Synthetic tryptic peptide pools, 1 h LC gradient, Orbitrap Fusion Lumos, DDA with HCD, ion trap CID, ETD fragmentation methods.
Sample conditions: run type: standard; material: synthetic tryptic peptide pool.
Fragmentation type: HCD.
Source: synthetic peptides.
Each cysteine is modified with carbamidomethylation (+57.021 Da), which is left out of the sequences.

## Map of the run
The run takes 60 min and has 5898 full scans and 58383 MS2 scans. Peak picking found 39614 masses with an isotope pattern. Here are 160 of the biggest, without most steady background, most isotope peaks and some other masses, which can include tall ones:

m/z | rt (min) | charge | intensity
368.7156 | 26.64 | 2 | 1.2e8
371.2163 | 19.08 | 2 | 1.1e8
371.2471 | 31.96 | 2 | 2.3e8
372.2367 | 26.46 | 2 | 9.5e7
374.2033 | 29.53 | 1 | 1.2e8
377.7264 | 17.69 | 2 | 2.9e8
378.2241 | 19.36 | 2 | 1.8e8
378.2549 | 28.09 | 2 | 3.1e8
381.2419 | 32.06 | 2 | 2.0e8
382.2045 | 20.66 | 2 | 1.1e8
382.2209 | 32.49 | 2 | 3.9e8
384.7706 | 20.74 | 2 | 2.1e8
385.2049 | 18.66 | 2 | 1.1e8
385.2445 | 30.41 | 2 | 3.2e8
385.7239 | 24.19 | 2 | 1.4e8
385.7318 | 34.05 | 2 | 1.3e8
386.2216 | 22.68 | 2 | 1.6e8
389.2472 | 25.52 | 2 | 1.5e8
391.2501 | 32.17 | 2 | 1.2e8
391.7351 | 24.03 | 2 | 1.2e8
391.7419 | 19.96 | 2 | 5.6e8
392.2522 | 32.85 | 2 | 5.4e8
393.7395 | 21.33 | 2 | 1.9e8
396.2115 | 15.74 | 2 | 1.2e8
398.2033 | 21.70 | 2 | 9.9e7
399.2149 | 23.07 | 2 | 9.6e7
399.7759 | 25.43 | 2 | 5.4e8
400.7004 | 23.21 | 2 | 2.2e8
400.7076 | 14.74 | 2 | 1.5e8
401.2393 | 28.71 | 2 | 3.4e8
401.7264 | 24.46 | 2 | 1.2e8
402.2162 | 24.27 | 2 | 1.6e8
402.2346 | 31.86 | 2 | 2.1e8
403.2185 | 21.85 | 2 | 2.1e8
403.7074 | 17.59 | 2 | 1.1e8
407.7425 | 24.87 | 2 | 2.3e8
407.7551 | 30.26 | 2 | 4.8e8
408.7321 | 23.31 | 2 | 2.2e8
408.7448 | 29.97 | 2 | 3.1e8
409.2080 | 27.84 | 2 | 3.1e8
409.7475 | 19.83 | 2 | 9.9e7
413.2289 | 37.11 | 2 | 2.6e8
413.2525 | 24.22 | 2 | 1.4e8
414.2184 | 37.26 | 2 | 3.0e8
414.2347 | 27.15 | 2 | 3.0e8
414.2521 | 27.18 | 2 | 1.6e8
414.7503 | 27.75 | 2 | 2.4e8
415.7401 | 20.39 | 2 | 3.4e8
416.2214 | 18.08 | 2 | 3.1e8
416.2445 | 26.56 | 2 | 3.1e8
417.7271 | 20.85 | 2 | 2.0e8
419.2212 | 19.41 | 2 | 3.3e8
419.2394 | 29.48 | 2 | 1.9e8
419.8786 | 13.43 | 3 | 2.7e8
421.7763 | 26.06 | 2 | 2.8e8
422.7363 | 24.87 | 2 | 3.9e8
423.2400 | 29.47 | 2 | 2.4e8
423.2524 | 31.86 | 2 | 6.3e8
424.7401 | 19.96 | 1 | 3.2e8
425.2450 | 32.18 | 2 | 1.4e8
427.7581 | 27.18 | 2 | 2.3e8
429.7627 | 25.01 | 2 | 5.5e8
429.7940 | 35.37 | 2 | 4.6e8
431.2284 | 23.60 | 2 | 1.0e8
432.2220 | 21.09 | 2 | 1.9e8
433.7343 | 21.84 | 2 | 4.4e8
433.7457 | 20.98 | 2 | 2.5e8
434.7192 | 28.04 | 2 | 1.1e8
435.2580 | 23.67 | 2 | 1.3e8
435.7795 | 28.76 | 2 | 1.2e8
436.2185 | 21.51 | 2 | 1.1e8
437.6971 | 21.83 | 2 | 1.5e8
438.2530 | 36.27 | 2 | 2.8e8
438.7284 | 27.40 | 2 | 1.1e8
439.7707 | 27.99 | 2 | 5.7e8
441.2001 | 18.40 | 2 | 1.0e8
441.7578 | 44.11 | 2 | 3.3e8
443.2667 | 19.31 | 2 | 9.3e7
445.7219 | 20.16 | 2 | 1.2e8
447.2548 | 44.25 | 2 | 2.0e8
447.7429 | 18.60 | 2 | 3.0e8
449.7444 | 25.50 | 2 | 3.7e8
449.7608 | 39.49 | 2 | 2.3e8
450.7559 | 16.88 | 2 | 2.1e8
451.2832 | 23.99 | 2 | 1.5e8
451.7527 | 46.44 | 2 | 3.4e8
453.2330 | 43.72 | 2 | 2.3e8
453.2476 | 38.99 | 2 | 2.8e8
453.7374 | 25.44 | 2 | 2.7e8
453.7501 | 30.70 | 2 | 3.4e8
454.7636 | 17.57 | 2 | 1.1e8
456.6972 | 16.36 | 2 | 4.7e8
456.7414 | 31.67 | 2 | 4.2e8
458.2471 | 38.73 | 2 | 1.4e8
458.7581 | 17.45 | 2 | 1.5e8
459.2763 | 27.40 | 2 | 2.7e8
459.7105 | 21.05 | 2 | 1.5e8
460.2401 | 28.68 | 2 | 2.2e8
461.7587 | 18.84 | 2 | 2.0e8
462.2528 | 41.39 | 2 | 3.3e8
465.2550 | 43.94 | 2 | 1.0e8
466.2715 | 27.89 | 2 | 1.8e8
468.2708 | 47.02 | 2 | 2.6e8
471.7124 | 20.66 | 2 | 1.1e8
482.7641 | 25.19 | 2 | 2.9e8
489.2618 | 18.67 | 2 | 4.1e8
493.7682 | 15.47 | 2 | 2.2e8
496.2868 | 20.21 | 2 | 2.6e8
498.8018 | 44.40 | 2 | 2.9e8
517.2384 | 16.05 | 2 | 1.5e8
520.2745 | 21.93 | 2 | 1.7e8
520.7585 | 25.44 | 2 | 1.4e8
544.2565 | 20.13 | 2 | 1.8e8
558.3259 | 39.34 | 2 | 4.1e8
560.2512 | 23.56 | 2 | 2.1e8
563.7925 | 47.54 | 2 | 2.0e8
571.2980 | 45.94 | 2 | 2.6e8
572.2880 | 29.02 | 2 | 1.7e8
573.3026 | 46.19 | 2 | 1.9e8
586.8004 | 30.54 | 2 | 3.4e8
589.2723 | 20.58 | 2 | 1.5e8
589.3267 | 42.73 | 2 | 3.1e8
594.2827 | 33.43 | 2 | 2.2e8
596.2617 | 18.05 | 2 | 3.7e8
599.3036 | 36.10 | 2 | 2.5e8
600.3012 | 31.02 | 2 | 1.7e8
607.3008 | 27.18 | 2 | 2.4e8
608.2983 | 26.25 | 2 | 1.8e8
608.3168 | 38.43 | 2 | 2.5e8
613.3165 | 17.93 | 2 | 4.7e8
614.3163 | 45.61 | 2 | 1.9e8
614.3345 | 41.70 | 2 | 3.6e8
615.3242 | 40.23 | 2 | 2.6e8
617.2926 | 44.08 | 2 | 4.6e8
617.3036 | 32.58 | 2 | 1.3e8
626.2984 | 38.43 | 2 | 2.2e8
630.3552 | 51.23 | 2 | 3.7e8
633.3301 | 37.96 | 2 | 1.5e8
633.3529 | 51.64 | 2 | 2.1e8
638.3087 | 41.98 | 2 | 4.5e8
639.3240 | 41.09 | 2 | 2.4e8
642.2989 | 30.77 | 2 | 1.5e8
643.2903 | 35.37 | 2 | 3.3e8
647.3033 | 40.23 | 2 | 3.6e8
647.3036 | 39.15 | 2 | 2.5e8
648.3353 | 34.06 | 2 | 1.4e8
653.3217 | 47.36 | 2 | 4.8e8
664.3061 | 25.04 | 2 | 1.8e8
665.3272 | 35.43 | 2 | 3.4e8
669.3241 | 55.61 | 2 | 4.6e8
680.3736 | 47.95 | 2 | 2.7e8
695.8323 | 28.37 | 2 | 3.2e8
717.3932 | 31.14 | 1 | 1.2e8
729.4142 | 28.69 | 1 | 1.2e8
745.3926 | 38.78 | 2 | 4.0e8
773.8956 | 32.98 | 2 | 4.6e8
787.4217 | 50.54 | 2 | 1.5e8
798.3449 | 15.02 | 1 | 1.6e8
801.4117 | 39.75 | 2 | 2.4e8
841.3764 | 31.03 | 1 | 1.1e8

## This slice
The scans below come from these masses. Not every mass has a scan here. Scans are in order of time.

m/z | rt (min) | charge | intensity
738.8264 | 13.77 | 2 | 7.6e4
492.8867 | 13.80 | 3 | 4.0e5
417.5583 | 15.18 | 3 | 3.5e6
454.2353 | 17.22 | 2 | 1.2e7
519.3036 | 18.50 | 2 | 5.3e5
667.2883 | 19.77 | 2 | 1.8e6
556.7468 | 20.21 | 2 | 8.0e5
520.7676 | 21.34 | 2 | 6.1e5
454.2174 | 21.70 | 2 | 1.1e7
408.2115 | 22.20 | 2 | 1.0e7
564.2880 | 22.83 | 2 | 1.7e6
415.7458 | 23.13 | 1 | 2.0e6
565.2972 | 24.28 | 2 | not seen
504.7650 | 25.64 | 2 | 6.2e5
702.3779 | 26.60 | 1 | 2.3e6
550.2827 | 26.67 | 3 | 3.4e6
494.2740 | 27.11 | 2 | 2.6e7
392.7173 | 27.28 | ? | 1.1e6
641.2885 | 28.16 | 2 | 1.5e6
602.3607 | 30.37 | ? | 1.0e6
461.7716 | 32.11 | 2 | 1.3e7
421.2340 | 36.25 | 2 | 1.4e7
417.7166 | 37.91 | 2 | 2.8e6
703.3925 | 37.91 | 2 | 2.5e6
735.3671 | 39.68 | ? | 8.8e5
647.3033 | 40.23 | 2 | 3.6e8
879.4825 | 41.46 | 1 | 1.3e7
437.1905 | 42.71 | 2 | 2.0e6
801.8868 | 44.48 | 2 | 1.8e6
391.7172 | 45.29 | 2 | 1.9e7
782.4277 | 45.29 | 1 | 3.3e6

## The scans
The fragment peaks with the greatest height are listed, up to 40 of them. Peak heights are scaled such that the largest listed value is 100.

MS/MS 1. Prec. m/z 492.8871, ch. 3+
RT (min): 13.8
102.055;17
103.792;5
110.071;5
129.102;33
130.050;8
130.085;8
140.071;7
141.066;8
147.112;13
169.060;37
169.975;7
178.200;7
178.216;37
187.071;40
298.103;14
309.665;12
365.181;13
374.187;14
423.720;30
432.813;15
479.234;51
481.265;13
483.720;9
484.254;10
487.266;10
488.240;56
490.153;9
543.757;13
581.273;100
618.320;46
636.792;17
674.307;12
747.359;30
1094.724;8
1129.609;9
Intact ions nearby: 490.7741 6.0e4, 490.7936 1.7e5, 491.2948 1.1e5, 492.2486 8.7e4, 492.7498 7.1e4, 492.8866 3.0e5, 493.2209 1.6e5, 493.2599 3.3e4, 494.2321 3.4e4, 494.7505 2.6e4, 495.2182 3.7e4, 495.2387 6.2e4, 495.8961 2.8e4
Possible sequences:
- EGEGEEVEGEREK (prob. 0.99)
Identified fragments: {"a(1)": 102.06, "y(1)-H2O": 129.10, "y(1)-NH3": 130.09, "y(1)": 147.11, "b(2)-H2O": 169.06, "b(2)": 187.07, "b(3)-H2O": 298.10, "y(5)(2+)": 309.67, "y(6)-H2O(2+)": 365.18, "y(6)(2+)": 374.19, "y(7)(2+)": 423.72, "y(8)-H2O(2+)": 479.23, "y(8)(2+)": 488.24, "y(9)-H2O(2+)": 543.76, "y(10)(2+)": 581.27, "y(5)": 618.32, "y(11)-H2O(2+)": 636.79, "y(12)(2+)": 674.31, "y(6)": 747.36}

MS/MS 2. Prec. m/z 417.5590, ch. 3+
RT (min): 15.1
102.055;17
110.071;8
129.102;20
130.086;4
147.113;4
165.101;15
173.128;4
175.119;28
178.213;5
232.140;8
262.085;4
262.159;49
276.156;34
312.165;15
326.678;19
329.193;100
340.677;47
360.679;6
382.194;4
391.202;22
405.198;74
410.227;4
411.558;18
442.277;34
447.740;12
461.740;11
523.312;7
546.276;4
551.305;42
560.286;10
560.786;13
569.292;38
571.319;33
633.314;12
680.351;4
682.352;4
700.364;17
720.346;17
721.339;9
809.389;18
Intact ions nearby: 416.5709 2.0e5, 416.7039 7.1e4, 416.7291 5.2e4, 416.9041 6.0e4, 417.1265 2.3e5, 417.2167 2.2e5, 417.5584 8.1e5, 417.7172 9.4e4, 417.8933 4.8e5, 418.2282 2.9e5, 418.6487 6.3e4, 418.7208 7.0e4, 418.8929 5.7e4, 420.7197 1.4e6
Possible sequences:
- LSRGHEELPGR (prob. 0.99)
Identified fragments: {"E immonium": 102.06, "H immonium": 110.07, "y(3)(2+)": 165.10, "a(2)": 173.13, "y(1)": 175.12, "y(2)": 232.14, "b(5)(2+)": 276.16, "y(3)-NH3": 312.17, "y(3)": 329.19, "b(6)(2+)": 340.68, "b(7)(2+)": 405.20, "precursor-H2O(3+)": 411.56, "y(4)": 442.28, "b(8)(2+)": 461.74, "a(5)": 523.31, "b(5)": 551.31, "y(10)-H2O(2+)": 560.29, "y(10)(2+)": 569.29, "y(5)": 571.32, "b(6)": 680.35, "y(6)-H2O": 682.35, "y(6)": 700.36, "b(7)": 809.39}

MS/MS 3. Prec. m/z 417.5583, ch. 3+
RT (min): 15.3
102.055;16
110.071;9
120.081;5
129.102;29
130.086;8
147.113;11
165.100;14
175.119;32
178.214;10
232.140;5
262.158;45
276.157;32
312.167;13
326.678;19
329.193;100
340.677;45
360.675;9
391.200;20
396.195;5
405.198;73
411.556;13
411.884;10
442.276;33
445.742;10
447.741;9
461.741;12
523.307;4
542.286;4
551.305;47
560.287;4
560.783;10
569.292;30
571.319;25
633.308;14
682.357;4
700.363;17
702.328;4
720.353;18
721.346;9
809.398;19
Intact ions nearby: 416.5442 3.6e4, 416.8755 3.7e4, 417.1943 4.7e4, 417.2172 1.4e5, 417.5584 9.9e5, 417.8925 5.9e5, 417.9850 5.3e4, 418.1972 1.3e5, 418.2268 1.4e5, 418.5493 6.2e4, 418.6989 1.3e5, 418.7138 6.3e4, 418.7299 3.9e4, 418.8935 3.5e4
Same precursor as scan 2 and at about the same time. Shared peaks include scan 2's y(1), y(2), y(3), y(3)(2+), y(4), y(5), y(6) and y(10)(2+).
Possible sequences:
- LSRGHEELPGR (prob. 0.99)
Identified fragments: {"E immonium": 102.06, "H immonium": 110.07, "y(3)(2+)": 165.10, "y(1)": 175.12, "y(2)": 232.14, "b(5)(2+)": 276.16, "y(3)-NH3": 312.17, "y(3)": 329.19, "b(6)(2+)": 340.68, "b(7)-H2O(2+)": 396.20, "b(7)(2+)": 405.20, "precursor-H2O(3+)": 411.56, "precursor-NH3(3+)": 411.88, "y(4)": 442.28, "b(8)(2+)": 461.74, "a(5)": 523.31, "b(5)": 551.31, "y(10)-H2O(2+)": 560.29, "y(10)-NH3(2+)": 560.78, "y(10)(2+)": 569.29, "y(5)": 571.32, "y(6)-H2O": 682.36, "y(6)": 700.36}

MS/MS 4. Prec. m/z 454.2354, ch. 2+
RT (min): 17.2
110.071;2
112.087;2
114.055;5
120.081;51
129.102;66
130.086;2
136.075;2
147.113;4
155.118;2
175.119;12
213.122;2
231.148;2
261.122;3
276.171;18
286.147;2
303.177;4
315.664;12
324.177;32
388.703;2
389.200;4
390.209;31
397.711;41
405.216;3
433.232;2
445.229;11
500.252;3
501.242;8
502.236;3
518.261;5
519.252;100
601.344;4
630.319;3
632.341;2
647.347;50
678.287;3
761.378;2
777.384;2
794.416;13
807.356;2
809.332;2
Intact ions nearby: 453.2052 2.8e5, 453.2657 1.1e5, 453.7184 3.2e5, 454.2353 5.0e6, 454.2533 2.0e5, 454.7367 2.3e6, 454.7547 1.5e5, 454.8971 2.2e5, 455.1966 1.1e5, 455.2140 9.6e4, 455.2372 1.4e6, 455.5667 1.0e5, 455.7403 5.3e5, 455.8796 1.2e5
Possible sequences:
- (ac)-AFKESQR (prob. 0.90)
Identified fragments: {"R-NH3 immonium": 112.09, "b(1)": 114.06, "F immonium": 120.08, "y(1)": 175.12, "b(2)": 261.12, "int. FK": 276.17, "y(2)-NH3": 286.15, "y(2)": 303.18, "y(5)-NH3(2+)": 315.66, "y(5)(2+)": 324.18, "y(6)-H2O(2+)": 388.70, "y(6)-NH3(2+)": 389.20, "y(3)": 390.21, "y(6)(2+)": 397.71, "int. FKE": 405.22, "precursor-H2O(2+)": 445.23, "b(4)-H2O": 500.25, "y(4)-H2O": 501.24, "b(4)": 518.26, "y(4)": 519.25, "y(5)-NH3": 630.32, "y(5)": 647.35, "y(6)-NH3": 777.38, "y(6)": 794.42}

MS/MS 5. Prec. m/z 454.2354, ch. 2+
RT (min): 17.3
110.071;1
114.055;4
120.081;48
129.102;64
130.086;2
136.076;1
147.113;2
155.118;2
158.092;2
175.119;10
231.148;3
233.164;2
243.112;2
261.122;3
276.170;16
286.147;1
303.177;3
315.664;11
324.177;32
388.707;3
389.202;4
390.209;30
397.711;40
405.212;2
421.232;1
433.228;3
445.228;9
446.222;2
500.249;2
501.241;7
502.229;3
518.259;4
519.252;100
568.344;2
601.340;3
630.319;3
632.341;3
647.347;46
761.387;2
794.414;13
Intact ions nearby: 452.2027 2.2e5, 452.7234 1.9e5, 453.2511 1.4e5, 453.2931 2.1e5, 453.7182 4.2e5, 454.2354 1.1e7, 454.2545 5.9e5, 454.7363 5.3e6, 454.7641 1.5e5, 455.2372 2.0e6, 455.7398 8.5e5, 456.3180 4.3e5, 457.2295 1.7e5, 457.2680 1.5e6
The same precursor as scan 4 and at about the same time. Shared peaks include that scan's y(1), y(2), y(3), y(4), y(5), y(5)(2+), y(6) and y(6)(2+).
Possible sequences:
- (ac)-AFKESQR (prob. 0.85)
Identified fragments: {"b(1)": 114.06, "F immonium": 120.08, "y(1)-NH3": 158.09, "y(1)": 175.12, "b(2)-H2O": 243.11, "b(2)": 261.12, "int. FK": 276.17, "y(2)": 303.18, "y(5)-NH3(2+)": 315.66, "y(5)(2+)": 324.18, "y(6)-H2O(2+)": 388.71, "y(6)-NH3(2+)": 389.20, "y(3)": 390.21, "y(6)(2+)": 397.71, "int. FKE": 405.21, "precursor-H2O(2+)": 445.23, "b(4)-H2O": 500.25, "y(4)-H2O": 501.24, "y(4)-NH3": 502.23, "b(4)": 518.26, "y(4)": 519.25, "y(5)-NH3": 630.32, "y(5)": 647.35, "y(6)": 794.41}

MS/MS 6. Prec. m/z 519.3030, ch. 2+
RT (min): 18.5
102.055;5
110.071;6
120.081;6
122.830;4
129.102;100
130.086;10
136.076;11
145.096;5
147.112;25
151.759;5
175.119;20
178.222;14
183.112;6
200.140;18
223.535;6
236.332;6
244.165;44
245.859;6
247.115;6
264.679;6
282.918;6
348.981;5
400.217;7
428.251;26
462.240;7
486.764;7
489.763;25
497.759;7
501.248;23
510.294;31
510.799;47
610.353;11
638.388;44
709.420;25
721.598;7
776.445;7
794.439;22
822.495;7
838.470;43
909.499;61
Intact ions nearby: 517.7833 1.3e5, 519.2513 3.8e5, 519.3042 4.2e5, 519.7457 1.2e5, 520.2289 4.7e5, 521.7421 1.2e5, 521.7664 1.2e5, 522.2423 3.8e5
Possible sequences:
- KAEAPLPSPK (prob. 0.99)
Identified fragments: {"E immonium": 102.06, "y(1)-H2O": 129.10, "y(1)-NH3": 130.09, "y(1)": 147.11, "b(2)-NH3": 183.11, "b(2)": 200.14, "y(2)": 244.17, "b(4)": 400.22, "y(4)": 428.25, "precursor-H2O(2+)": 510.29, "precursor-NH3(2+)": 510.80, "b(6)": 610.35, "y(6)": 638.39, "y(7)": 709.42, "b(8)-H2O": 776.45, "b(8)": 794.44, "y(8)": 838.47, "y(9)": 909.50}

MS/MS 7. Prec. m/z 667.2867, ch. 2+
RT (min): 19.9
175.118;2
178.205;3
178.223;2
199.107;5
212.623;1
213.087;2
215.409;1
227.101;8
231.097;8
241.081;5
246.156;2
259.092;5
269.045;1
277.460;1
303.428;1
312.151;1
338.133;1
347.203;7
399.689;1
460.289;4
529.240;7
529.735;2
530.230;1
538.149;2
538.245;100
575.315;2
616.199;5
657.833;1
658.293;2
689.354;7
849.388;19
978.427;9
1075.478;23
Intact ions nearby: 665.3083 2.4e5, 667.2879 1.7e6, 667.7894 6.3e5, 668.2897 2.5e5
Possible sequences:
- EEPECNDITAR (prob. 0.99)
Identified fragments: {"y(1)": 175.12, "int. EP-CO": 199.11, "int. EP": 227.10, "a(2)": 231.10, "b(2)-H2O": 241.08, "y(2)": 246.16, "b(2)": 259.09, "b(3)-H2O": 338.13, "y(3)": 347.20, "y(4)": 460.29, "y(9)-H2O(2+)": 529.24, "y(9)-NH3(2+)": 529.74, "y(9)(2+)": 538.25, "y(5)": 575.32, "int. PECND": 616.20, "y(6)": 689.35, "y(7)": 849.39, "y(8)": 978.43, "y(9)": 1075.48}

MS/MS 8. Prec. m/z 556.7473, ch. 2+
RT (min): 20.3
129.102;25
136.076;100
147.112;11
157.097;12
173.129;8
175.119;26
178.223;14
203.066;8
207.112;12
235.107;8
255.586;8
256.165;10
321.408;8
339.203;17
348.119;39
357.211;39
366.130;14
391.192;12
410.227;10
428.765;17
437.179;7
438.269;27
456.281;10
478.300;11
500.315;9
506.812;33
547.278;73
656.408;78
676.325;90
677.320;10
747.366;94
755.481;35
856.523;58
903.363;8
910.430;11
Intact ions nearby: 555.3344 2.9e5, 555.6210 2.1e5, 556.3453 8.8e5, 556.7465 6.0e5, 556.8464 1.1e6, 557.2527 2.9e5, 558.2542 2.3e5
Possible sequences:
- DSYAEGVTDR (prob. 0.99)
Identified fragments: {"int. GV-CO": 129.10, "Y immonium": 136.08, "int. GV": 157.10, "y(1)": 175.12, "b(2)": 203.07, "int. YA-CO": 207.11, "int. YA": 235.11, "b(3)-H2O": 348.12, "b(3)": 366.13, "y(3)": 391.19, "y(5)": 547.28, "y(6)": 676.33, "y(7)": 747.37, "y(8)": 910.43}

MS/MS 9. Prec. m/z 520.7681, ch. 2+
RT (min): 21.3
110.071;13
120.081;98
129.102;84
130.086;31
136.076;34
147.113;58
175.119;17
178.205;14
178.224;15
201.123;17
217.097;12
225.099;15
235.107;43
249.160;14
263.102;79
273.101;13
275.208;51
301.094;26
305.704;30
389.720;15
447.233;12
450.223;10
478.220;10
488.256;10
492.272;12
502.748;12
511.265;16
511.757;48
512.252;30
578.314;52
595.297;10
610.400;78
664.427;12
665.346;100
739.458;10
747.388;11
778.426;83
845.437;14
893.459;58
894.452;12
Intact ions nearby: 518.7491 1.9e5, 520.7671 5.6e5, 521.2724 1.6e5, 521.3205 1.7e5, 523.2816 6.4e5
Possible sequences:
- FDLSTSDKK (prob. 0.99)
Identified fragments: {"F immonium": 120.08, "y(1)-H2O": 129.10, "y(1)-NH3": 130.09, "y(1)": 147.11, "int. LS": 201.12, "a(2)": 235.11, "b(2)": 263.10, "y(2)": 275.21, "y(7)(2+)": 389.72, "y(8)(2+)": 447.23, "precursor-H2O(2+)": 511.76, "precursor-NH3(2+)": 512.25, "y(5)": 578.31, "y(6)": 665.35, "y(7)": 778.43, "y(8)": 893.46}

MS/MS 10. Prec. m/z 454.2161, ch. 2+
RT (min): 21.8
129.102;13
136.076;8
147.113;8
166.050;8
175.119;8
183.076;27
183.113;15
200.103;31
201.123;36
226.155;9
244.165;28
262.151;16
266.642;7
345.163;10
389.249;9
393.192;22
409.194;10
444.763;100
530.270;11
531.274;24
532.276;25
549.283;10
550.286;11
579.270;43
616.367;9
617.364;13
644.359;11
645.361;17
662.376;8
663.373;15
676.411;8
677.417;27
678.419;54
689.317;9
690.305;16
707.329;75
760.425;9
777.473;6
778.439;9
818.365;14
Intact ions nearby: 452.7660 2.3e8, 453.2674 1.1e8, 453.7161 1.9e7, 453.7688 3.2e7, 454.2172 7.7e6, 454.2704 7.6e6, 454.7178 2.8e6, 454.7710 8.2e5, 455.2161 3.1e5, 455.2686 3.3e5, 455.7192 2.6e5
Possible sequences:
- AQQWMSR with an M+1 precursor (prob. 0.99)
Identified fragments: {"y(1)": 175.12, "b(2)-NH3": 183.08, "b(2)": 200.10, "y(2)": 262.15, "y(5)-H2O(2+)": 345.16, "y(3)": 393.19, "y(6)-H2O(2+)": 409.19, "y(4)": 579.27, "y(5)-H2O": 689.32, "y(5)-NH3": 690.31, "y(5)": 707.33, "y(6)-NH3": 818.37}

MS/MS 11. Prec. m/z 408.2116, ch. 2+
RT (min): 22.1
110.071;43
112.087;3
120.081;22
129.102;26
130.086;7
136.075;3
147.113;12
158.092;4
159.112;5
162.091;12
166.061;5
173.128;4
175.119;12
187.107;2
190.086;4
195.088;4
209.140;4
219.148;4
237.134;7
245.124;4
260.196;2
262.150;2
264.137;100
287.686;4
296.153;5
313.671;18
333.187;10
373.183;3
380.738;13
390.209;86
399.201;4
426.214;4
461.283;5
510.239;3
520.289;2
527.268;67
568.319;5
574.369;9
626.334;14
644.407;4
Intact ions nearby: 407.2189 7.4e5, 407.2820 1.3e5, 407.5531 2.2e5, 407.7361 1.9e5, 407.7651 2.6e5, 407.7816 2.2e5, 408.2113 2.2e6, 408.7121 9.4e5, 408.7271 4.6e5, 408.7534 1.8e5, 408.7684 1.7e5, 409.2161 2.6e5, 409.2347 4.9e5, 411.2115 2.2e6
Possible sequences:
- (ac)-FVHGASR (prob. 0.90)
Identified fragments: {"H immonium": 110.07, "R-NH3 immonium": 112.09, "F immonium": 120.08, "y(1)-NH3": 158.09, "a(1)": 162.09, "y(1)": 175.12, "b(1)": 190.09, "int. HG": 195.09, "int. VH-CO": 209.14, "int. VH": 237.13, "y(2)-NH3": 245.12, "y(2)": 262.15, "y(5)(2+)": 264.14, "y(6)(2+)": 313.67, "y(3)": 333.19, "y(4)-NH3": 373.18, "y(4)": 390.21, "precursor-H2O(2+)": 399.20, "b(3)": 426.21, "y(5)-NH3": 510.24, "y(5)": 527.27, "y(6)": 626.33}

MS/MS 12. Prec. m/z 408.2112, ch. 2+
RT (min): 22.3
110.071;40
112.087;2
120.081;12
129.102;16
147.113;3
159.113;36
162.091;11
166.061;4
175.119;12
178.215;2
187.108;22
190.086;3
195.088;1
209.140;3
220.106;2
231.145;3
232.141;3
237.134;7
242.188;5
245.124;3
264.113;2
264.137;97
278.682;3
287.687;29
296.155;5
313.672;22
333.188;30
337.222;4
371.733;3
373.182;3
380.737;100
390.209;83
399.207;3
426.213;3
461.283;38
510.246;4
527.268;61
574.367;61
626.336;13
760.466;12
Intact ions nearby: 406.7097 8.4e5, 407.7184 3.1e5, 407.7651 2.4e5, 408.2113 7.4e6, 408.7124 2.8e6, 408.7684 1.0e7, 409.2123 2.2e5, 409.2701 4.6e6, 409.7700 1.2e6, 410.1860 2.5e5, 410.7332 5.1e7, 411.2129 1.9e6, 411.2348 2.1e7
The same precursor as scan 11 and at about the same time. Recurring here: scan 11's b(3), y(1), y(3), y(4), y(5), y(5)(2+), y(6) and y(6)(2+).
Possible sequences:
- (ac)-FVHGASR (prob. 0.85)
Identified fragments: {"H immonium": 110.07, "R-NH3 immonium": 112.09, "F immonium": 120.08, "a(1)": 162.09, "y(1)": 175.12, "b(1)": 190.09, "int. HG": 195.09, "int. VH-CO": 209.14, "int. VH": 237.13, "y(2)-NH3": 245.12, "y(5)(2+)": 264.14, "y(6)(2+)": 313.67, "y(3)": 333.19, "y(4)-NH3": 373.18, "y(4)": 390.21, "precursor-H2O(2+)": 399.21, "b(3)": 426.21, "y(5)-NH3": 510.25, "y(5)": 527.27, "y(6)": 626.34}

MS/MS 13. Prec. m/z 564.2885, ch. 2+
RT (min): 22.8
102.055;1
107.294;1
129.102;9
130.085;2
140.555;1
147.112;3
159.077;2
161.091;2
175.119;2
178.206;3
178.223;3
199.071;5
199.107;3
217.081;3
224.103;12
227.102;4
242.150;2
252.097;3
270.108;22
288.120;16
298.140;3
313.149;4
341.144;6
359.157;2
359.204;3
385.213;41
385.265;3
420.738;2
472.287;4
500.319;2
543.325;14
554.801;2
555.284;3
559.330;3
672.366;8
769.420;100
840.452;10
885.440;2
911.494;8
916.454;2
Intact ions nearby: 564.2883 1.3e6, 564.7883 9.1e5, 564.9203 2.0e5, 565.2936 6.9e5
Possible sequences:
- ESAAPEALSPR (prob. 0.99)
Identified fragments: {"a(1)": 102.06, "int. SA": 159.08, "y(1)": 175.12, "b(2)-H2O": 199.07, "int. PE-CO": 199.11, "b(2)": 217.08, "int. PE": 227.10, "b(3)-H2O": 270.11, "b(3)": 288.12, "int. APE": 298.14, "b(4)-H2O": 341.14, "b(4)": 359.16, "y(3)": 359.20, "y(7)(2+)": 385.21, "y(4)": 472.29, "y(5)": 543.33, "precursor-H2O(2+)": 555.28, "y(6)": 672.37, "y(7)": 769.42, "y(8)": 840.45, "y(9)": 911.49}

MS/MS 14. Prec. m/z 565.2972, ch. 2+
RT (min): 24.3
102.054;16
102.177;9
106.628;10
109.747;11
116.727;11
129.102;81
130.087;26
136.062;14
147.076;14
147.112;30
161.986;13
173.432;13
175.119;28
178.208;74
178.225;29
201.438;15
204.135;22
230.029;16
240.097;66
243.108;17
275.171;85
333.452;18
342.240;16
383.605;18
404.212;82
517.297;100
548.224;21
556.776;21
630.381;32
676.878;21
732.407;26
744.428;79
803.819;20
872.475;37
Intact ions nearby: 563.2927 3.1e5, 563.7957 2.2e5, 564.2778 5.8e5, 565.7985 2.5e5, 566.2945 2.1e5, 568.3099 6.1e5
Possible sequences:
- EQQNILEAGK (prob. 0.99)
Identified fragments: {"a(1)": 102.05, "y(1)-H2O": 129.10, "y(1)-NH3": 130.09, "y(1)": 147.11, "y(2)": 204.14, "b(2)-H2O": 240.10, "int. QN": 243.11, "y(3)": 275.17, "y(4)": 404.21, "y(5)": 517.30, "precursor-NH3(2+)": 556.78, "y(6)": 630.38, "y(7)": 744.43, "y(8)": 872.48}

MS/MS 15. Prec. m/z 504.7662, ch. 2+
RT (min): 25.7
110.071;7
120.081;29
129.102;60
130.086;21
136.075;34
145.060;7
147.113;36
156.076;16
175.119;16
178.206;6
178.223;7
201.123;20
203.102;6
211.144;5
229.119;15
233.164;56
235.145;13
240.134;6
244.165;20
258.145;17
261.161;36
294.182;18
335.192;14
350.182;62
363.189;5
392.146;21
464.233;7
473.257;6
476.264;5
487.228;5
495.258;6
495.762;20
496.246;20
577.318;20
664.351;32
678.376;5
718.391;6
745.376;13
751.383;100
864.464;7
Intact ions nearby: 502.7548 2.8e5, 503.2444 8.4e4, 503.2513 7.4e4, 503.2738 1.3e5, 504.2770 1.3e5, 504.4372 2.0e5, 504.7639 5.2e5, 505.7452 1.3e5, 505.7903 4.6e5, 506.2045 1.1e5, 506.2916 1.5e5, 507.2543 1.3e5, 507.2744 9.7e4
Possible sequences:
- SGLSSLESTK (prob. 0.99)
Identified fragments: {"y(1)-H2O": 129.10, "y(1)-NH3": 130.09, "b(2)": 145.06, "y(1)": 147.11, "b(3)-H2O": 240.13, "b(3)": 258.15, "y(3)": 335.19, "y(4)": 464.23, "precursor-H2O(2+)": 495.76, "precursor-NH3(2+)": 496.25, "y(5)": 577.32, "y(6)": 664.35, "y(7)": 751.38, "y(8)": 864.46}

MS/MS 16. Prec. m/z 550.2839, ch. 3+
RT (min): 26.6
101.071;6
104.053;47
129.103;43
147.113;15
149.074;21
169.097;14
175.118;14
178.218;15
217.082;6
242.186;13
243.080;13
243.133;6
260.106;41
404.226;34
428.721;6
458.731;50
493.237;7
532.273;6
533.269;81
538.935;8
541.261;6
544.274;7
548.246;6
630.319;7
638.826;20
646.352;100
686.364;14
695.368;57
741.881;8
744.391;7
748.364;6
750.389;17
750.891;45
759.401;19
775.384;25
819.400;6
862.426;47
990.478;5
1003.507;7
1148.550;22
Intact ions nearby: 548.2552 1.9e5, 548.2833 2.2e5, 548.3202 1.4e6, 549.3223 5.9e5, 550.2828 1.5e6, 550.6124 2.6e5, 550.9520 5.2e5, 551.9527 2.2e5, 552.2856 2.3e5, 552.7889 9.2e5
Possible sequences:
- MQLKSAQSELEQTR (prob. 0.99)
Identified fragments: {"Q immonium": 101.07, "M immonium": 104.05, "y(1)": 175.12, "int. SE": 217.08, "int. LK": 242.19, "b(2)-NH3": 243.08, "int. EL": 243.13, "b(2)": 260.11, "y(3)": 404.23, "b(8)-H2O(2+)": 428.72, "b(9)-H2O(2+)": 493.24, "y(4)": 533.27, "precursor-H2O(3+)": 544.27, "y(11)-NH3(2+)": 630.32, "y(11)(2+)": 638.83, "y(5)": 646.35, "y(12)-H2O(2+)": 686.36, "y(12)(2+)": 695.37, "y(13)-H2O(2+)": 750.39, "y(13)-NH3(2+)": 750.89, "y(13)(2+)": 759.40, "y(6)": 775.38, "y(7)": 862.43, "y(8)": 990.48, "b(9)": 1003.51, "y(10)": 1148.55}

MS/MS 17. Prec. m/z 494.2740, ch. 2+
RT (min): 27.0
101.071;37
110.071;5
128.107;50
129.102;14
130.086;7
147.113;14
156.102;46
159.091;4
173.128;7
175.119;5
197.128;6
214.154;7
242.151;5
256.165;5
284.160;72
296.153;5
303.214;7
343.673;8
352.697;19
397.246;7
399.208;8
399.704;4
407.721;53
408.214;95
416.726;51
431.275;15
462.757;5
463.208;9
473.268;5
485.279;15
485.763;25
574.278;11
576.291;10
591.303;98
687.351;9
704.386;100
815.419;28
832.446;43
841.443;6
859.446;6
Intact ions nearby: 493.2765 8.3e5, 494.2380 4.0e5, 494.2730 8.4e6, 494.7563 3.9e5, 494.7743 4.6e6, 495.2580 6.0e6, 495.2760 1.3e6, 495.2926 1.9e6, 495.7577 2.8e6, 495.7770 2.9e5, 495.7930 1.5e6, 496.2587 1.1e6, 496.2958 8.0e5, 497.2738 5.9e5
Possible sequences:
- (ac)-LQICQRK (prob. 0.90)
Identified fragments: {"Q immonium": 101.07, "a(1)": 128.11, "y(1)-H2O": 129.10, "y(1)-NH3": 130.09, "y(1)": 147.11, "b(1)": 156.10, "int. QI-CO": 214.15, "int. QI": 242.15, "a(2)": 256.17, "b(2)": 284.16, "y(4)(2+)": 296.15, "y(2)": 303.21, "y(5)(2+)": 352.70, "b(3)": 397.25, "y(6)-NH3(2+)": 408.21, "y(6)(2+)": 416.73, "y(3)": 431.28, "precursor-NH3(2+)": 485.76, "y(4)-NH3": 574.28, "y(4)": 591.30, "y(5)": 704.39, "y(6)-NH3": 815.42, "y(6)": 832.45}

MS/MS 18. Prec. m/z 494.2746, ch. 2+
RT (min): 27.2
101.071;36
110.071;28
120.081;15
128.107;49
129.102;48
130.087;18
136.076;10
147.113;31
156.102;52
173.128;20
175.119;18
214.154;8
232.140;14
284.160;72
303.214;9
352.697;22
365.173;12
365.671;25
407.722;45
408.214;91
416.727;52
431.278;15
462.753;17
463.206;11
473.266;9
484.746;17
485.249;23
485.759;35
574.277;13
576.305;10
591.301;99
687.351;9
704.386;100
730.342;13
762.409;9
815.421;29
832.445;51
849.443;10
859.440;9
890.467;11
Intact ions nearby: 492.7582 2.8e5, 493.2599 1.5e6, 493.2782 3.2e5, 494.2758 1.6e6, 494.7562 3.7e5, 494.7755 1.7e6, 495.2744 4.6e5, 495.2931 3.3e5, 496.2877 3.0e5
Same precursor as scan 17 and at about the same time. Shared peaks include that scan's b(2), y(1), y(2), y(4), y(5), y(5)(2+), y(6) and y(6)(2+).
Possible sequences:
- (ac)-LQICQRK (prob. 0.90)
Identified fragments: {"Q immonium": 101.07, "a(1)": 128.11, "y(1)-H2O": 129.10, "y(1)-NH3": 130.09, "y(1)": 147.11, "b(1)": 156.10, "b(2)": 284.16, "y(2)": 303.21, "y(5)(2+)": 352.70, "y(6)-NH3(2+)": 408.21, "y(6)(2+)": 416.73, "precursor-NH3(2+)": 485.76, "y(4)-NH3": 574.28, "y(4)": 591.30, "y(5)": 704.39, "y(6)-NH3": 815.42, "y(6)": 832.45}

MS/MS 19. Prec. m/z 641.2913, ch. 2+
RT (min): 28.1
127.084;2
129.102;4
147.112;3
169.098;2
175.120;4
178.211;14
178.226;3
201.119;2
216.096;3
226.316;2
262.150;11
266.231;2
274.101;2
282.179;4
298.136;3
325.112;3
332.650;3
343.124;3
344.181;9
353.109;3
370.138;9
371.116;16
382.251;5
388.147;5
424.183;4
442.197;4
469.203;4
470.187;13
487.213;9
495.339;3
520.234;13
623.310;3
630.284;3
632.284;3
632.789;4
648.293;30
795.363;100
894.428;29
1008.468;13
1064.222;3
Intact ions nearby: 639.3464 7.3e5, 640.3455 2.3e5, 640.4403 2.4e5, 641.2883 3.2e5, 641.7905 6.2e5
Possible sequences:
- N(deam)GTNVFQEESR (prob. 0.98)
Identified fragments: {"y(1)": 175.12, "int. TN": 216.10, "y(2)": 262.15, "b(3)": 274.10, "b(4)-H2O": 370.14, "b(4)-NH3": 371.12, "b(4)": 388.15, "b(5)-H2O": 469.20, "b(5)-NH3": 470.19, "b(5)": 487.21, "y(4)": 520.23, "y(5)-H2O": 630.28, "precursor-H2O(2+)": 632.28, "precursor-H2O(2+) 13C": 632.79, "y(5)": 648.29, "y(6)": 795.36, "y(7)": 894.43, "y(8)": 1008.47}

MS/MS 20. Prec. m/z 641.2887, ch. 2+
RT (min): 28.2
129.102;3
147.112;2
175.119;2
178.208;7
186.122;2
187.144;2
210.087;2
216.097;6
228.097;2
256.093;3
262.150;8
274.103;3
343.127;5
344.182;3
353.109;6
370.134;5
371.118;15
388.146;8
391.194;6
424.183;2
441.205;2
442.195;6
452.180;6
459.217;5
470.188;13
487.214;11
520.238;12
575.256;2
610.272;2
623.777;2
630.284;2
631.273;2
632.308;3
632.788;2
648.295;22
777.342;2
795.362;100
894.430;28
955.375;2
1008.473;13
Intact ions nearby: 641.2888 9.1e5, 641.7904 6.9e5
Same precursor as scan 19 and at about the same time. Recurring here: scan 19's b(5), y(1), y(2), y(4), y(5), y(6), y(7) and y(8).
Possible sequences:
- N(deam)GTNVFQEESR (prob. 0.98)
Identified fragments: {"y(1)": 175.12, "int. TN": 216.10, "b(3)-H2O": 256.09, "y(2)": 262.15, "b(3)": 274.10, "b(4)-H2O": 370.13, "b(4)-NH3": 371.12, "b(4)": 388.15, "y(3)": 391.19, "a(5)": 459.22, "b(5)-NH3": 470.19, "b(5)": 487.21, "y(4)": 520.24, "y(10)-NH3(2+)": 575.26, "y(5)-H2O": 630.28, "y(5)-NH3": 631.27, "y(5)": 648.30, "y(6)": 795.36, "y(7)": 894.43, "y(8)": 1008.47}

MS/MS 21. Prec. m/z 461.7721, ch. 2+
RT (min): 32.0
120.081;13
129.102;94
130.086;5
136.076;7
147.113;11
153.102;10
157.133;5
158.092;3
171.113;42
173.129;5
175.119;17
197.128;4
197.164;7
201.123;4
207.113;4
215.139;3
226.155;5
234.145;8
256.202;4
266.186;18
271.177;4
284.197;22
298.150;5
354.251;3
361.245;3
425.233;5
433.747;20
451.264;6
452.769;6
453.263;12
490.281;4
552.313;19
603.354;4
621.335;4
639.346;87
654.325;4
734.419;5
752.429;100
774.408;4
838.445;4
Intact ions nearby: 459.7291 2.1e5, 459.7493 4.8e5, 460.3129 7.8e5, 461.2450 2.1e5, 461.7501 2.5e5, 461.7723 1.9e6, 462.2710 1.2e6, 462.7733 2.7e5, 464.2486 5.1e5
Possible sequences:
- (ac)-KLSTYIR (prob. 0.90)
Identified fragments: {"Y immonium": 136.08, "y(1)-NH3": 158.09, "b(1)": 171.11, "int. LS-CO": 173.13, "y(1)": 175.12, "int. LS": 201.12, "a(2)": 256.20, "b(2)-H2O": 266.19, "y(2)-NH3": 271.18, "b(2)": 284.20, "y(3)": 451.26, "precursor-H2O(2+)": 452.77, "y(4)": 552.31, "y(5)-H2O": 621.34, "y(5)": 639.35, "y(6)-H2O": 734.42, "y(6)": 752.43}

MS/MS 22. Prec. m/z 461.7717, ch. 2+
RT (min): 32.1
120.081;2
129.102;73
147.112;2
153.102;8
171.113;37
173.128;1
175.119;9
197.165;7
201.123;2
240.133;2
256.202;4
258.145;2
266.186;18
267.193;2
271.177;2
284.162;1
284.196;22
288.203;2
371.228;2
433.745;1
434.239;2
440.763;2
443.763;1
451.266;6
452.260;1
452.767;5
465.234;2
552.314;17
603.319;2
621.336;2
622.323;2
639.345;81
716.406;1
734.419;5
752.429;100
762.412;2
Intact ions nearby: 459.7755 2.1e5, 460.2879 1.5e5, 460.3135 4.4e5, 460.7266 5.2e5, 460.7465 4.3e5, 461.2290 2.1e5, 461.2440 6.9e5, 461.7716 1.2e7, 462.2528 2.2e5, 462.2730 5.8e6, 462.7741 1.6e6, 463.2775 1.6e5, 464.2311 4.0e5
Same precursor as scan 21 and at about the same time. Shared peaks include scan 21's b(1), b(2), y(1), y(3), y(4), y(5) and y(6).
Possible sequences:
- (ac)-KLSTYIR (prob. 0.90)
Identified fragments: {"b(1)": 171.11, "int. LS-CO": 173.13, "y(1)": 175.12, "int. LS": 201.12, "a(2)": 256.20, "b(2)-H2O": 266.19, "y(2)-NH3": 271.18, "b(2)": 284.20, "y(2)": 288.20, "b(3)": 371.23, "y(3)-NH3": 434.24, "y(3)": 451.27, "precursor-H2O(2+)": 452.77, "int. LSTY": 465.23, "y(4)": 552.31, "y(5)-H2O": 621.34, "y(5)-NH3": 622.32, "y(5)": 639.35, "y(6)-H2O": 734.42, "y(6)": 752.43}

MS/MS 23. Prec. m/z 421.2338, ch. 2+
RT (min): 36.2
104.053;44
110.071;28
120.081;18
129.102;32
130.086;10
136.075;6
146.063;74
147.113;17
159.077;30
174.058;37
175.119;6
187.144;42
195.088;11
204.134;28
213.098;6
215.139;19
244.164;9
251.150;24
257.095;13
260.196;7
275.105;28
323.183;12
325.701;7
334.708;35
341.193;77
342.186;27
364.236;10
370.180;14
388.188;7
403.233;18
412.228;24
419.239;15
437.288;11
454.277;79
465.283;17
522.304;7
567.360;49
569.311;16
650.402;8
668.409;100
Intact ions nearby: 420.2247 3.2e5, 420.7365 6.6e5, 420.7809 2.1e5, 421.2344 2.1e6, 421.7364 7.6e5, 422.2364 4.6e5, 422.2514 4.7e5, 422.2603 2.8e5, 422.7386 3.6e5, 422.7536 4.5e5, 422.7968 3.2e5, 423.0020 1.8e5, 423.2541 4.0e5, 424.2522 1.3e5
Possible sequences:
- (ac)-MTLLHGK (prob. 0.90)
Identified fragments: {"M immonium": 104.05, "H immonium": 110.07, "y(1)-H2O": 129.10, "y(1)-NH3": 130.09, "a(1)": 146.06, "y(1)": 147.11, "b(1)": 174.06, "int. TL-CO": 187.14, "int. HG": 195.09, "y(2)": 204.13, "int. TL": 215.14, "int. LH": 251.15, "b(2)-H2O": 257.10, "b(2)": 275.11, "y(3)-H2O": 323.18, "y(6)-H2O(2+)": 325.70, "y(6)(2+)": 334.71, "y(3)": 341.19, "int. LLH": 364.24, "b(3)-H2O": 370.18, "b(3)": 388.19, "precursor-H2O(2+)": 412.23, "y(4)": 454.28, "int. TLLH": 465.28, "y(5)": 567.36, "y(6)-H2O": 650.40, "y(6)": 668.41}

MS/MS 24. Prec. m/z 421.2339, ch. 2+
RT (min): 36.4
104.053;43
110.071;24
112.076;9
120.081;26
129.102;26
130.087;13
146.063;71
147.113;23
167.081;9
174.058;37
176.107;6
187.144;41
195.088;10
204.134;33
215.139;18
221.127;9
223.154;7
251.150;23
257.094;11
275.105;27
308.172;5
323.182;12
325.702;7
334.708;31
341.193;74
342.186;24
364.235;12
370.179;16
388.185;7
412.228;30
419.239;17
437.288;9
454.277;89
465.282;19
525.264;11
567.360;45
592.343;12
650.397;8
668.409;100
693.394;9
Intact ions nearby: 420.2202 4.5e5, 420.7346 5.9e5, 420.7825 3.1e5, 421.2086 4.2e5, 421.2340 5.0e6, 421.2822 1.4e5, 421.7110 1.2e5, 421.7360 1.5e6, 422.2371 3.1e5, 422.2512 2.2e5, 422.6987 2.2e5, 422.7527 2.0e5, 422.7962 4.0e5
Same precursor as scan 23 and at about the same time. Recurring here: that scan's b(2), y(1), y(2), y(3), y(4), y(5), y(6) and y(6)(2+).
Possible sequences:
- (ac)-MTLLHGK (prob. 0.90)
Identified fragments: {"M immonium": 104.05, "H immonium": 110.07, "y(1)-H2O": 129.10, "y(1)-NH3": 130.09, "a(1)": 146.06, "y(1)": 147.11, "b(1)": 174.06, "int. TL-CO": 187.14, "int. HG": 195.09, "y(2)": 204.13, "int. TL": 215.14, "int. LH-CO": 223.15, "int. LH": 251.15, "b(2)-H2O": 257.09, "b(2)": 275.11, "int. LHG": 308.17, "y(3)-H2O": 323.18, "y(6)-H2O(2+)": 325.70, "y(6)(2+)": 334.71, "y(3)": 341.19, "int. LLH": 364.24, "b(3)-H2O": 370.18, "precursor-H2O(2+)": 412.23, "y(4)": 454.28, "int. TLLH": 465.28, "y(5)": 567.36, "y(6)-H2O": 650.40, "y(6)": 668.41}

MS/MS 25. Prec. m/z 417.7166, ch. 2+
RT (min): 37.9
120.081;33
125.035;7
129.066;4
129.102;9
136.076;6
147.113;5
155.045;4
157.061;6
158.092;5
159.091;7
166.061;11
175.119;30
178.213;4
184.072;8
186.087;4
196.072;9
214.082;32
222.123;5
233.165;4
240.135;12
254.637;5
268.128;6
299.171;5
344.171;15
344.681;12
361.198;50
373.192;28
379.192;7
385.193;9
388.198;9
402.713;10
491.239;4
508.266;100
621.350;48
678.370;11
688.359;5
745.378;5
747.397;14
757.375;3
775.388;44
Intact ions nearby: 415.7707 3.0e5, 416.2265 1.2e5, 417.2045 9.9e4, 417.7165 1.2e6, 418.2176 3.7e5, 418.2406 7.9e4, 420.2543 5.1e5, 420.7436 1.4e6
Possible sequences:
- SS(-h2o)GLFWR (prob. 0.80)
- S(-h2o)SGLFWR (prob. 0.10)
Positional isomers that this scan does not fully resolve.
Identified fragments (top candidate): {"F immonium": 120.08, "a(2)": 129.07, "b(2)": 157.06, "y(1)-NH3": 158.09, "W immonium": 159.09, "y(1)": 175.12, "a(3)": 186.09, "b(3)-H2O": 196.07, "b(3)": 214.08, "int. S(-h2o)GL-H2O": 222.12, "int. S(-h2o)GL": 240.14, "y(2)-NH3": 344.17, "y(2)": 361.20, "y(3)-NH3": 491.24, "y(3)": 508.27, "y(4)": 621.35, "y(5)": 678.37, "y(6)": 747.40}

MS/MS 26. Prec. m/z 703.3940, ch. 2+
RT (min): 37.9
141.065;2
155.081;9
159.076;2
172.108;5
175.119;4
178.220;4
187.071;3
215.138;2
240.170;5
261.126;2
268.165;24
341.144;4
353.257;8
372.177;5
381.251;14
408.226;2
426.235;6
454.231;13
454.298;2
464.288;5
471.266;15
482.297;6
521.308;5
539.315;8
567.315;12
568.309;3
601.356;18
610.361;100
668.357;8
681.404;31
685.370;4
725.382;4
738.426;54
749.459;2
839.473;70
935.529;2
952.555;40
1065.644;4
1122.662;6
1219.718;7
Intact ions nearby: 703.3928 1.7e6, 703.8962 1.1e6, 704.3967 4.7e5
Possible sequences:
- GEPGLLTGPLPAQR (prob. 0.99)
Identified fragments: {"int. PG": 155.08, "a(2)": 159.08, "y(1)": 175.12, "b(2)": 187.07, "int. LT": 215.14, "int. PGL": 268.17, "b(4)": 341.14, "int. PGLL": 381.25, "a(5)": 426.24, "b(5)": 454.23, "y(4)": 471.27, "int. PGLLT": 482.30, "a(6)": 539.32, "b(6)": 567.32, "y(12)-H2O(2+)": 601.36, "y(12)(2+)": 610.36, "b(7)": 668.36, "y(6)": 681.40, "b(8)": 725.38, "y(7)": 738.43, "y(8)": 839.47, "b(10)": 935.53, "y(9)": 952.56, "y(10)": 1065.64, "y(11)": 1122.66, "y(12)": 1219.72}

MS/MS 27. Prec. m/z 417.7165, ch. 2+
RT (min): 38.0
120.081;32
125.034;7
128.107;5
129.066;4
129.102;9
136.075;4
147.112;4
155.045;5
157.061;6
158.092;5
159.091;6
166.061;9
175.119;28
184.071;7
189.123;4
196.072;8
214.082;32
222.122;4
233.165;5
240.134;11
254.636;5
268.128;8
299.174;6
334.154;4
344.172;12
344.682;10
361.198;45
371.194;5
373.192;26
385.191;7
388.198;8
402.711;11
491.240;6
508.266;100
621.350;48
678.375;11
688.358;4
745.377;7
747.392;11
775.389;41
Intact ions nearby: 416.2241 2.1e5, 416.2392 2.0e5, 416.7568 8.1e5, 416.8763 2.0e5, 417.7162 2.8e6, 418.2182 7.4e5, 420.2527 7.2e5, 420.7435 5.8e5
Possible sequences:
- SS(-h2o)GLFWR (prob. 0.70)
- S(-h2o)SGLFWR (prob. 0.20)
Positional isomers that this scan does not fully resolve.
Identified fragments (top candidate): {"F immonium": 120.08, "a(2)": 129.07, "b(2)": 157.06, "y(1)-NH3": 158.09, "W immonium": 159.09, "y(1)": 175.12, "b(3)-H2O": 196.07, "b(3)": 214.08, "int. S(-h2o)GL-H2O": 222.12, "int. S(-h2o)GL": 240.13, "int. FW": 334.15, "y(2)-NH3": 344.17, "y(2)": 361.20, "y(3)-NH3": 491.24, "y(3)": 508.27, "y(4)": 621.35, "y(5)": 678.38, "y(6)": 747.39}

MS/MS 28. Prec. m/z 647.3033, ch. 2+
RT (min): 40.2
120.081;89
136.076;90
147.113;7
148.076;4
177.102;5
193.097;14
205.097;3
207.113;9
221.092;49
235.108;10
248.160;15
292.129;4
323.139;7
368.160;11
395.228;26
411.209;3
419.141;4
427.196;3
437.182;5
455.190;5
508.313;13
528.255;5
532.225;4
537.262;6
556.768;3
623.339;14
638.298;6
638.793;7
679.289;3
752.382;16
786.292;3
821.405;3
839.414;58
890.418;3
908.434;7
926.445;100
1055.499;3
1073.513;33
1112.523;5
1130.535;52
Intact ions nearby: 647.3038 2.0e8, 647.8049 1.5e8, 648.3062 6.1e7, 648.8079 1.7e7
Possible sequences: none found

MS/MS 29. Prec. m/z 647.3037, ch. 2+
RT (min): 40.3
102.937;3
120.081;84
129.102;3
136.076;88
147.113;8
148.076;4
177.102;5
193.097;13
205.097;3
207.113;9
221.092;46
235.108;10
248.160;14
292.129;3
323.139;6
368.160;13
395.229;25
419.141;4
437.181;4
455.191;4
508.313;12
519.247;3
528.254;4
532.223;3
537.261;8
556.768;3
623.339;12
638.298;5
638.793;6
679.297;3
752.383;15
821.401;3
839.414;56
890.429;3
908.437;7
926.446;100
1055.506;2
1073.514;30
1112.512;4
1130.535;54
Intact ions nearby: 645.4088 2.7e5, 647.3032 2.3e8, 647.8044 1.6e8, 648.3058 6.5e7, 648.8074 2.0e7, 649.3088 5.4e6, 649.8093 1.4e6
Possible sequences: not identified

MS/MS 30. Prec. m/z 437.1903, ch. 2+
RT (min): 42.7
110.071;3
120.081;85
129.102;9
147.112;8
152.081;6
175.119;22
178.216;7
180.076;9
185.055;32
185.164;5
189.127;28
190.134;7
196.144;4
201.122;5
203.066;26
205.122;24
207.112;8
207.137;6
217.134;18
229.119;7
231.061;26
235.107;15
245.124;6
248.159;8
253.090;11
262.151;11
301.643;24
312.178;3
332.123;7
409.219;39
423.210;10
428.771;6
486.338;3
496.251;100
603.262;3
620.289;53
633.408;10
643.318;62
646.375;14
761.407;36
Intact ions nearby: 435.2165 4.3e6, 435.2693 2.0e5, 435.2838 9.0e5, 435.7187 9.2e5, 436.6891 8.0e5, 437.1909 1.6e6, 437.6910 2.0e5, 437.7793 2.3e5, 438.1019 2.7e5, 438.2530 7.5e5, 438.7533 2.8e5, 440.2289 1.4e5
Possible sequences:
- DDFSFSR (prob. 0.99)
Identified fragments: {"F immonium": 120.08, "y(1)": 175.12, "a(2)": 203.07, "int. FS-CO": 207.11, "b(2)": 231.06, "int. FS": 235.11, "y(2)-NH3": 245.12, "y(2)": 262.15, "y(3)": 409.22, "y(4)": 496.25, "y(5)": 643.32}

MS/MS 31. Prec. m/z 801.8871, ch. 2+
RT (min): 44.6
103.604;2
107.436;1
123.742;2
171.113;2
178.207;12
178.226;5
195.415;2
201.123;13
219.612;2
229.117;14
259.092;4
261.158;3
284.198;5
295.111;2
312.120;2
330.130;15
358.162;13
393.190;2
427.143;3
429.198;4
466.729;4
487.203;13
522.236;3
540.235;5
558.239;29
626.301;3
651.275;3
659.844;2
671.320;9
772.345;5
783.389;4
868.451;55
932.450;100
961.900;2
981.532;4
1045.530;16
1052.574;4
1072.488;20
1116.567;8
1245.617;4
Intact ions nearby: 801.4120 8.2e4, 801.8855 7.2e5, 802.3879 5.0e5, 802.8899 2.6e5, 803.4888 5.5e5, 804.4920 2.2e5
Possible sequences:
- DLEEALPALEEAM(ox)R (prob. 0.99)
Identified fragments: {"a(2)": 201.12, "b(2)": 229.12, "int. EE": 259.09, "int. EEA-H2O": 312.12, "int. EEA": 330.13, "b(3)": 358.16, "y(3)": 393.19, "y(8)(2+)": 466.73, "b(4)": 487.20, "y(4)": 522.24, "b(5)-H2O": 540.24, "b(5)": 558.24, "y(5)": 651.28, "b(6)": 671.32, "y(8)-CH4SO": 868.45, "y(8)": 932.45, "y(9)-CH4SO": 981.53, "y(9)": 1045.53, "y(10)-CH4SO": 1052.57, "y(10)": 1116.57, "y(11)": 1245.62}

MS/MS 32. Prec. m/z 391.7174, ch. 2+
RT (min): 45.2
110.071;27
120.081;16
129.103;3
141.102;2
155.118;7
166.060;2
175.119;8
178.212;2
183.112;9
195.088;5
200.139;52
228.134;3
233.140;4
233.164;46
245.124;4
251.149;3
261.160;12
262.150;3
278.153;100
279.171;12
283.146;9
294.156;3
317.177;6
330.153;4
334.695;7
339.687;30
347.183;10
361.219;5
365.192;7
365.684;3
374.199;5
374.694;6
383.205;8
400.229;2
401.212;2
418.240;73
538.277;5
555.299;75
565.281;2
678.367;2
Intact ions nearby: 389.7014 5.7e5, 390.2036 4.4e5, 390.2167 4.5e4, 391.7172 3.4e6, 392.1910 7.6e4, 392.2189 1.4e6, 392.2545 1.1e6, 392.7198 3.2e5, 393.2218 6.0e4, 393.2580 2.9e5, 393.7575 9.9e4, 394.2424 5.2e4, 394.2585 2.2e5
Possible sequences:
- NIHGVSR (prob. 0.99)
Identified fragments: {"H immonium": 110.07, "y(1)": 175.12, "int. HG": 195.09, "a(2)": 200.14, "b(2)": 228.13, "y(2)-NH3": 245.12, "int. IH": 251.15, "y(2)": 262.15, "y(5)(2+)": 278.15, "int. HGV": 294.16, "y(6)(2+)": 334.70, "b(3)-H2O": 347.18, "y(3)": 361.22, "b(3)": 365.19, "precursor-NH3(2+)": 383.21, "y(4)-H2O": 400.23, "y(4)-NH3": 401.21, "y(4)": 418.24, "y(5)-NH3": 538.28, "y(5)": 555.30}

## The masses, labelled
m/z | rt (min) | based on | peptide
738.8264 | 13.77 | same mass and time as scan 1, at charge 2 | EGEGEEVEGEREK
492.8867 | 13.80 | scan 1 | EGEGEEVEGEREK
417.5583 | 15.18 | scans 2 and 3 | LSRGHEELPGR
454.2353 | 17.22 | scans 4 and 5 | (ac)-AFKESQR
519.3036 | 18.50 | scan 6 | KAEAPLPSPK
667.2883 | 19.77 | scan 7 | EEPECNDITAR
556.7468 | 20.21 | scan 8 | DSYAEGVTDR
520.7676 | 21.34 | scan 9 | FDLSTSDKK
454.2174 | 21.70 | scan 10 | AQQWMSR with an M+1 precursor
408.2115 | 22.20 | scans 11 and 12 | (ac)-FVHGASR
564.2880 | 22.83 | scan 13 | ESAAPEALSPR
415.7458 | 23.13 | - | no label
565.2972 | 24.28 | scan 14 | EQQNILEAGK
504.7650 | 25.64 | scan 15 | SGLSSLESTK
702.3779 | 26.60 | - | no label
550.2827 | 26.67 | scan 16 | MQLKSAQSELEQTR
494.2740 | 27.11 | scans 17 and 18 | (ac)-LQICQRK
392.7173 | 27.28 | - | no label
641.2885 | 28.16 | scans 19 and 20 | N(deam)GTNVFQEESR
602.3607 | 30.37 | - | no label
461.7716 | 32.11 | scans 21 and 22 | (ac)-KLSTYIR
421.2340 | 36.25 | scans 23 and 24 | (ac)-MTLLHGK
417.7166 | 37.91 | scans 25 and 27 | SS(-h2o)GLFWR (site uncertain)
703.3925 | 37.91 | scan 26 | GEPGLLTGPLPAQR
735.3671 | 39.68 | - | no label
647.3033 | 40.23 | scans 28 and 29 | no label
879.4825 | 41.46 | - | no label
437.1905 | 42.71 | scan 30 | DDFSFSR
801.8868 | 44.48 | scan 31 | DLEEALPALEEAM(ox)R
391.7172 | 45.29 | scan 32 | NIHGVSR
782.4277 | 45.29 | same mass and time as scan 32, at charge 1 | NIHGVSR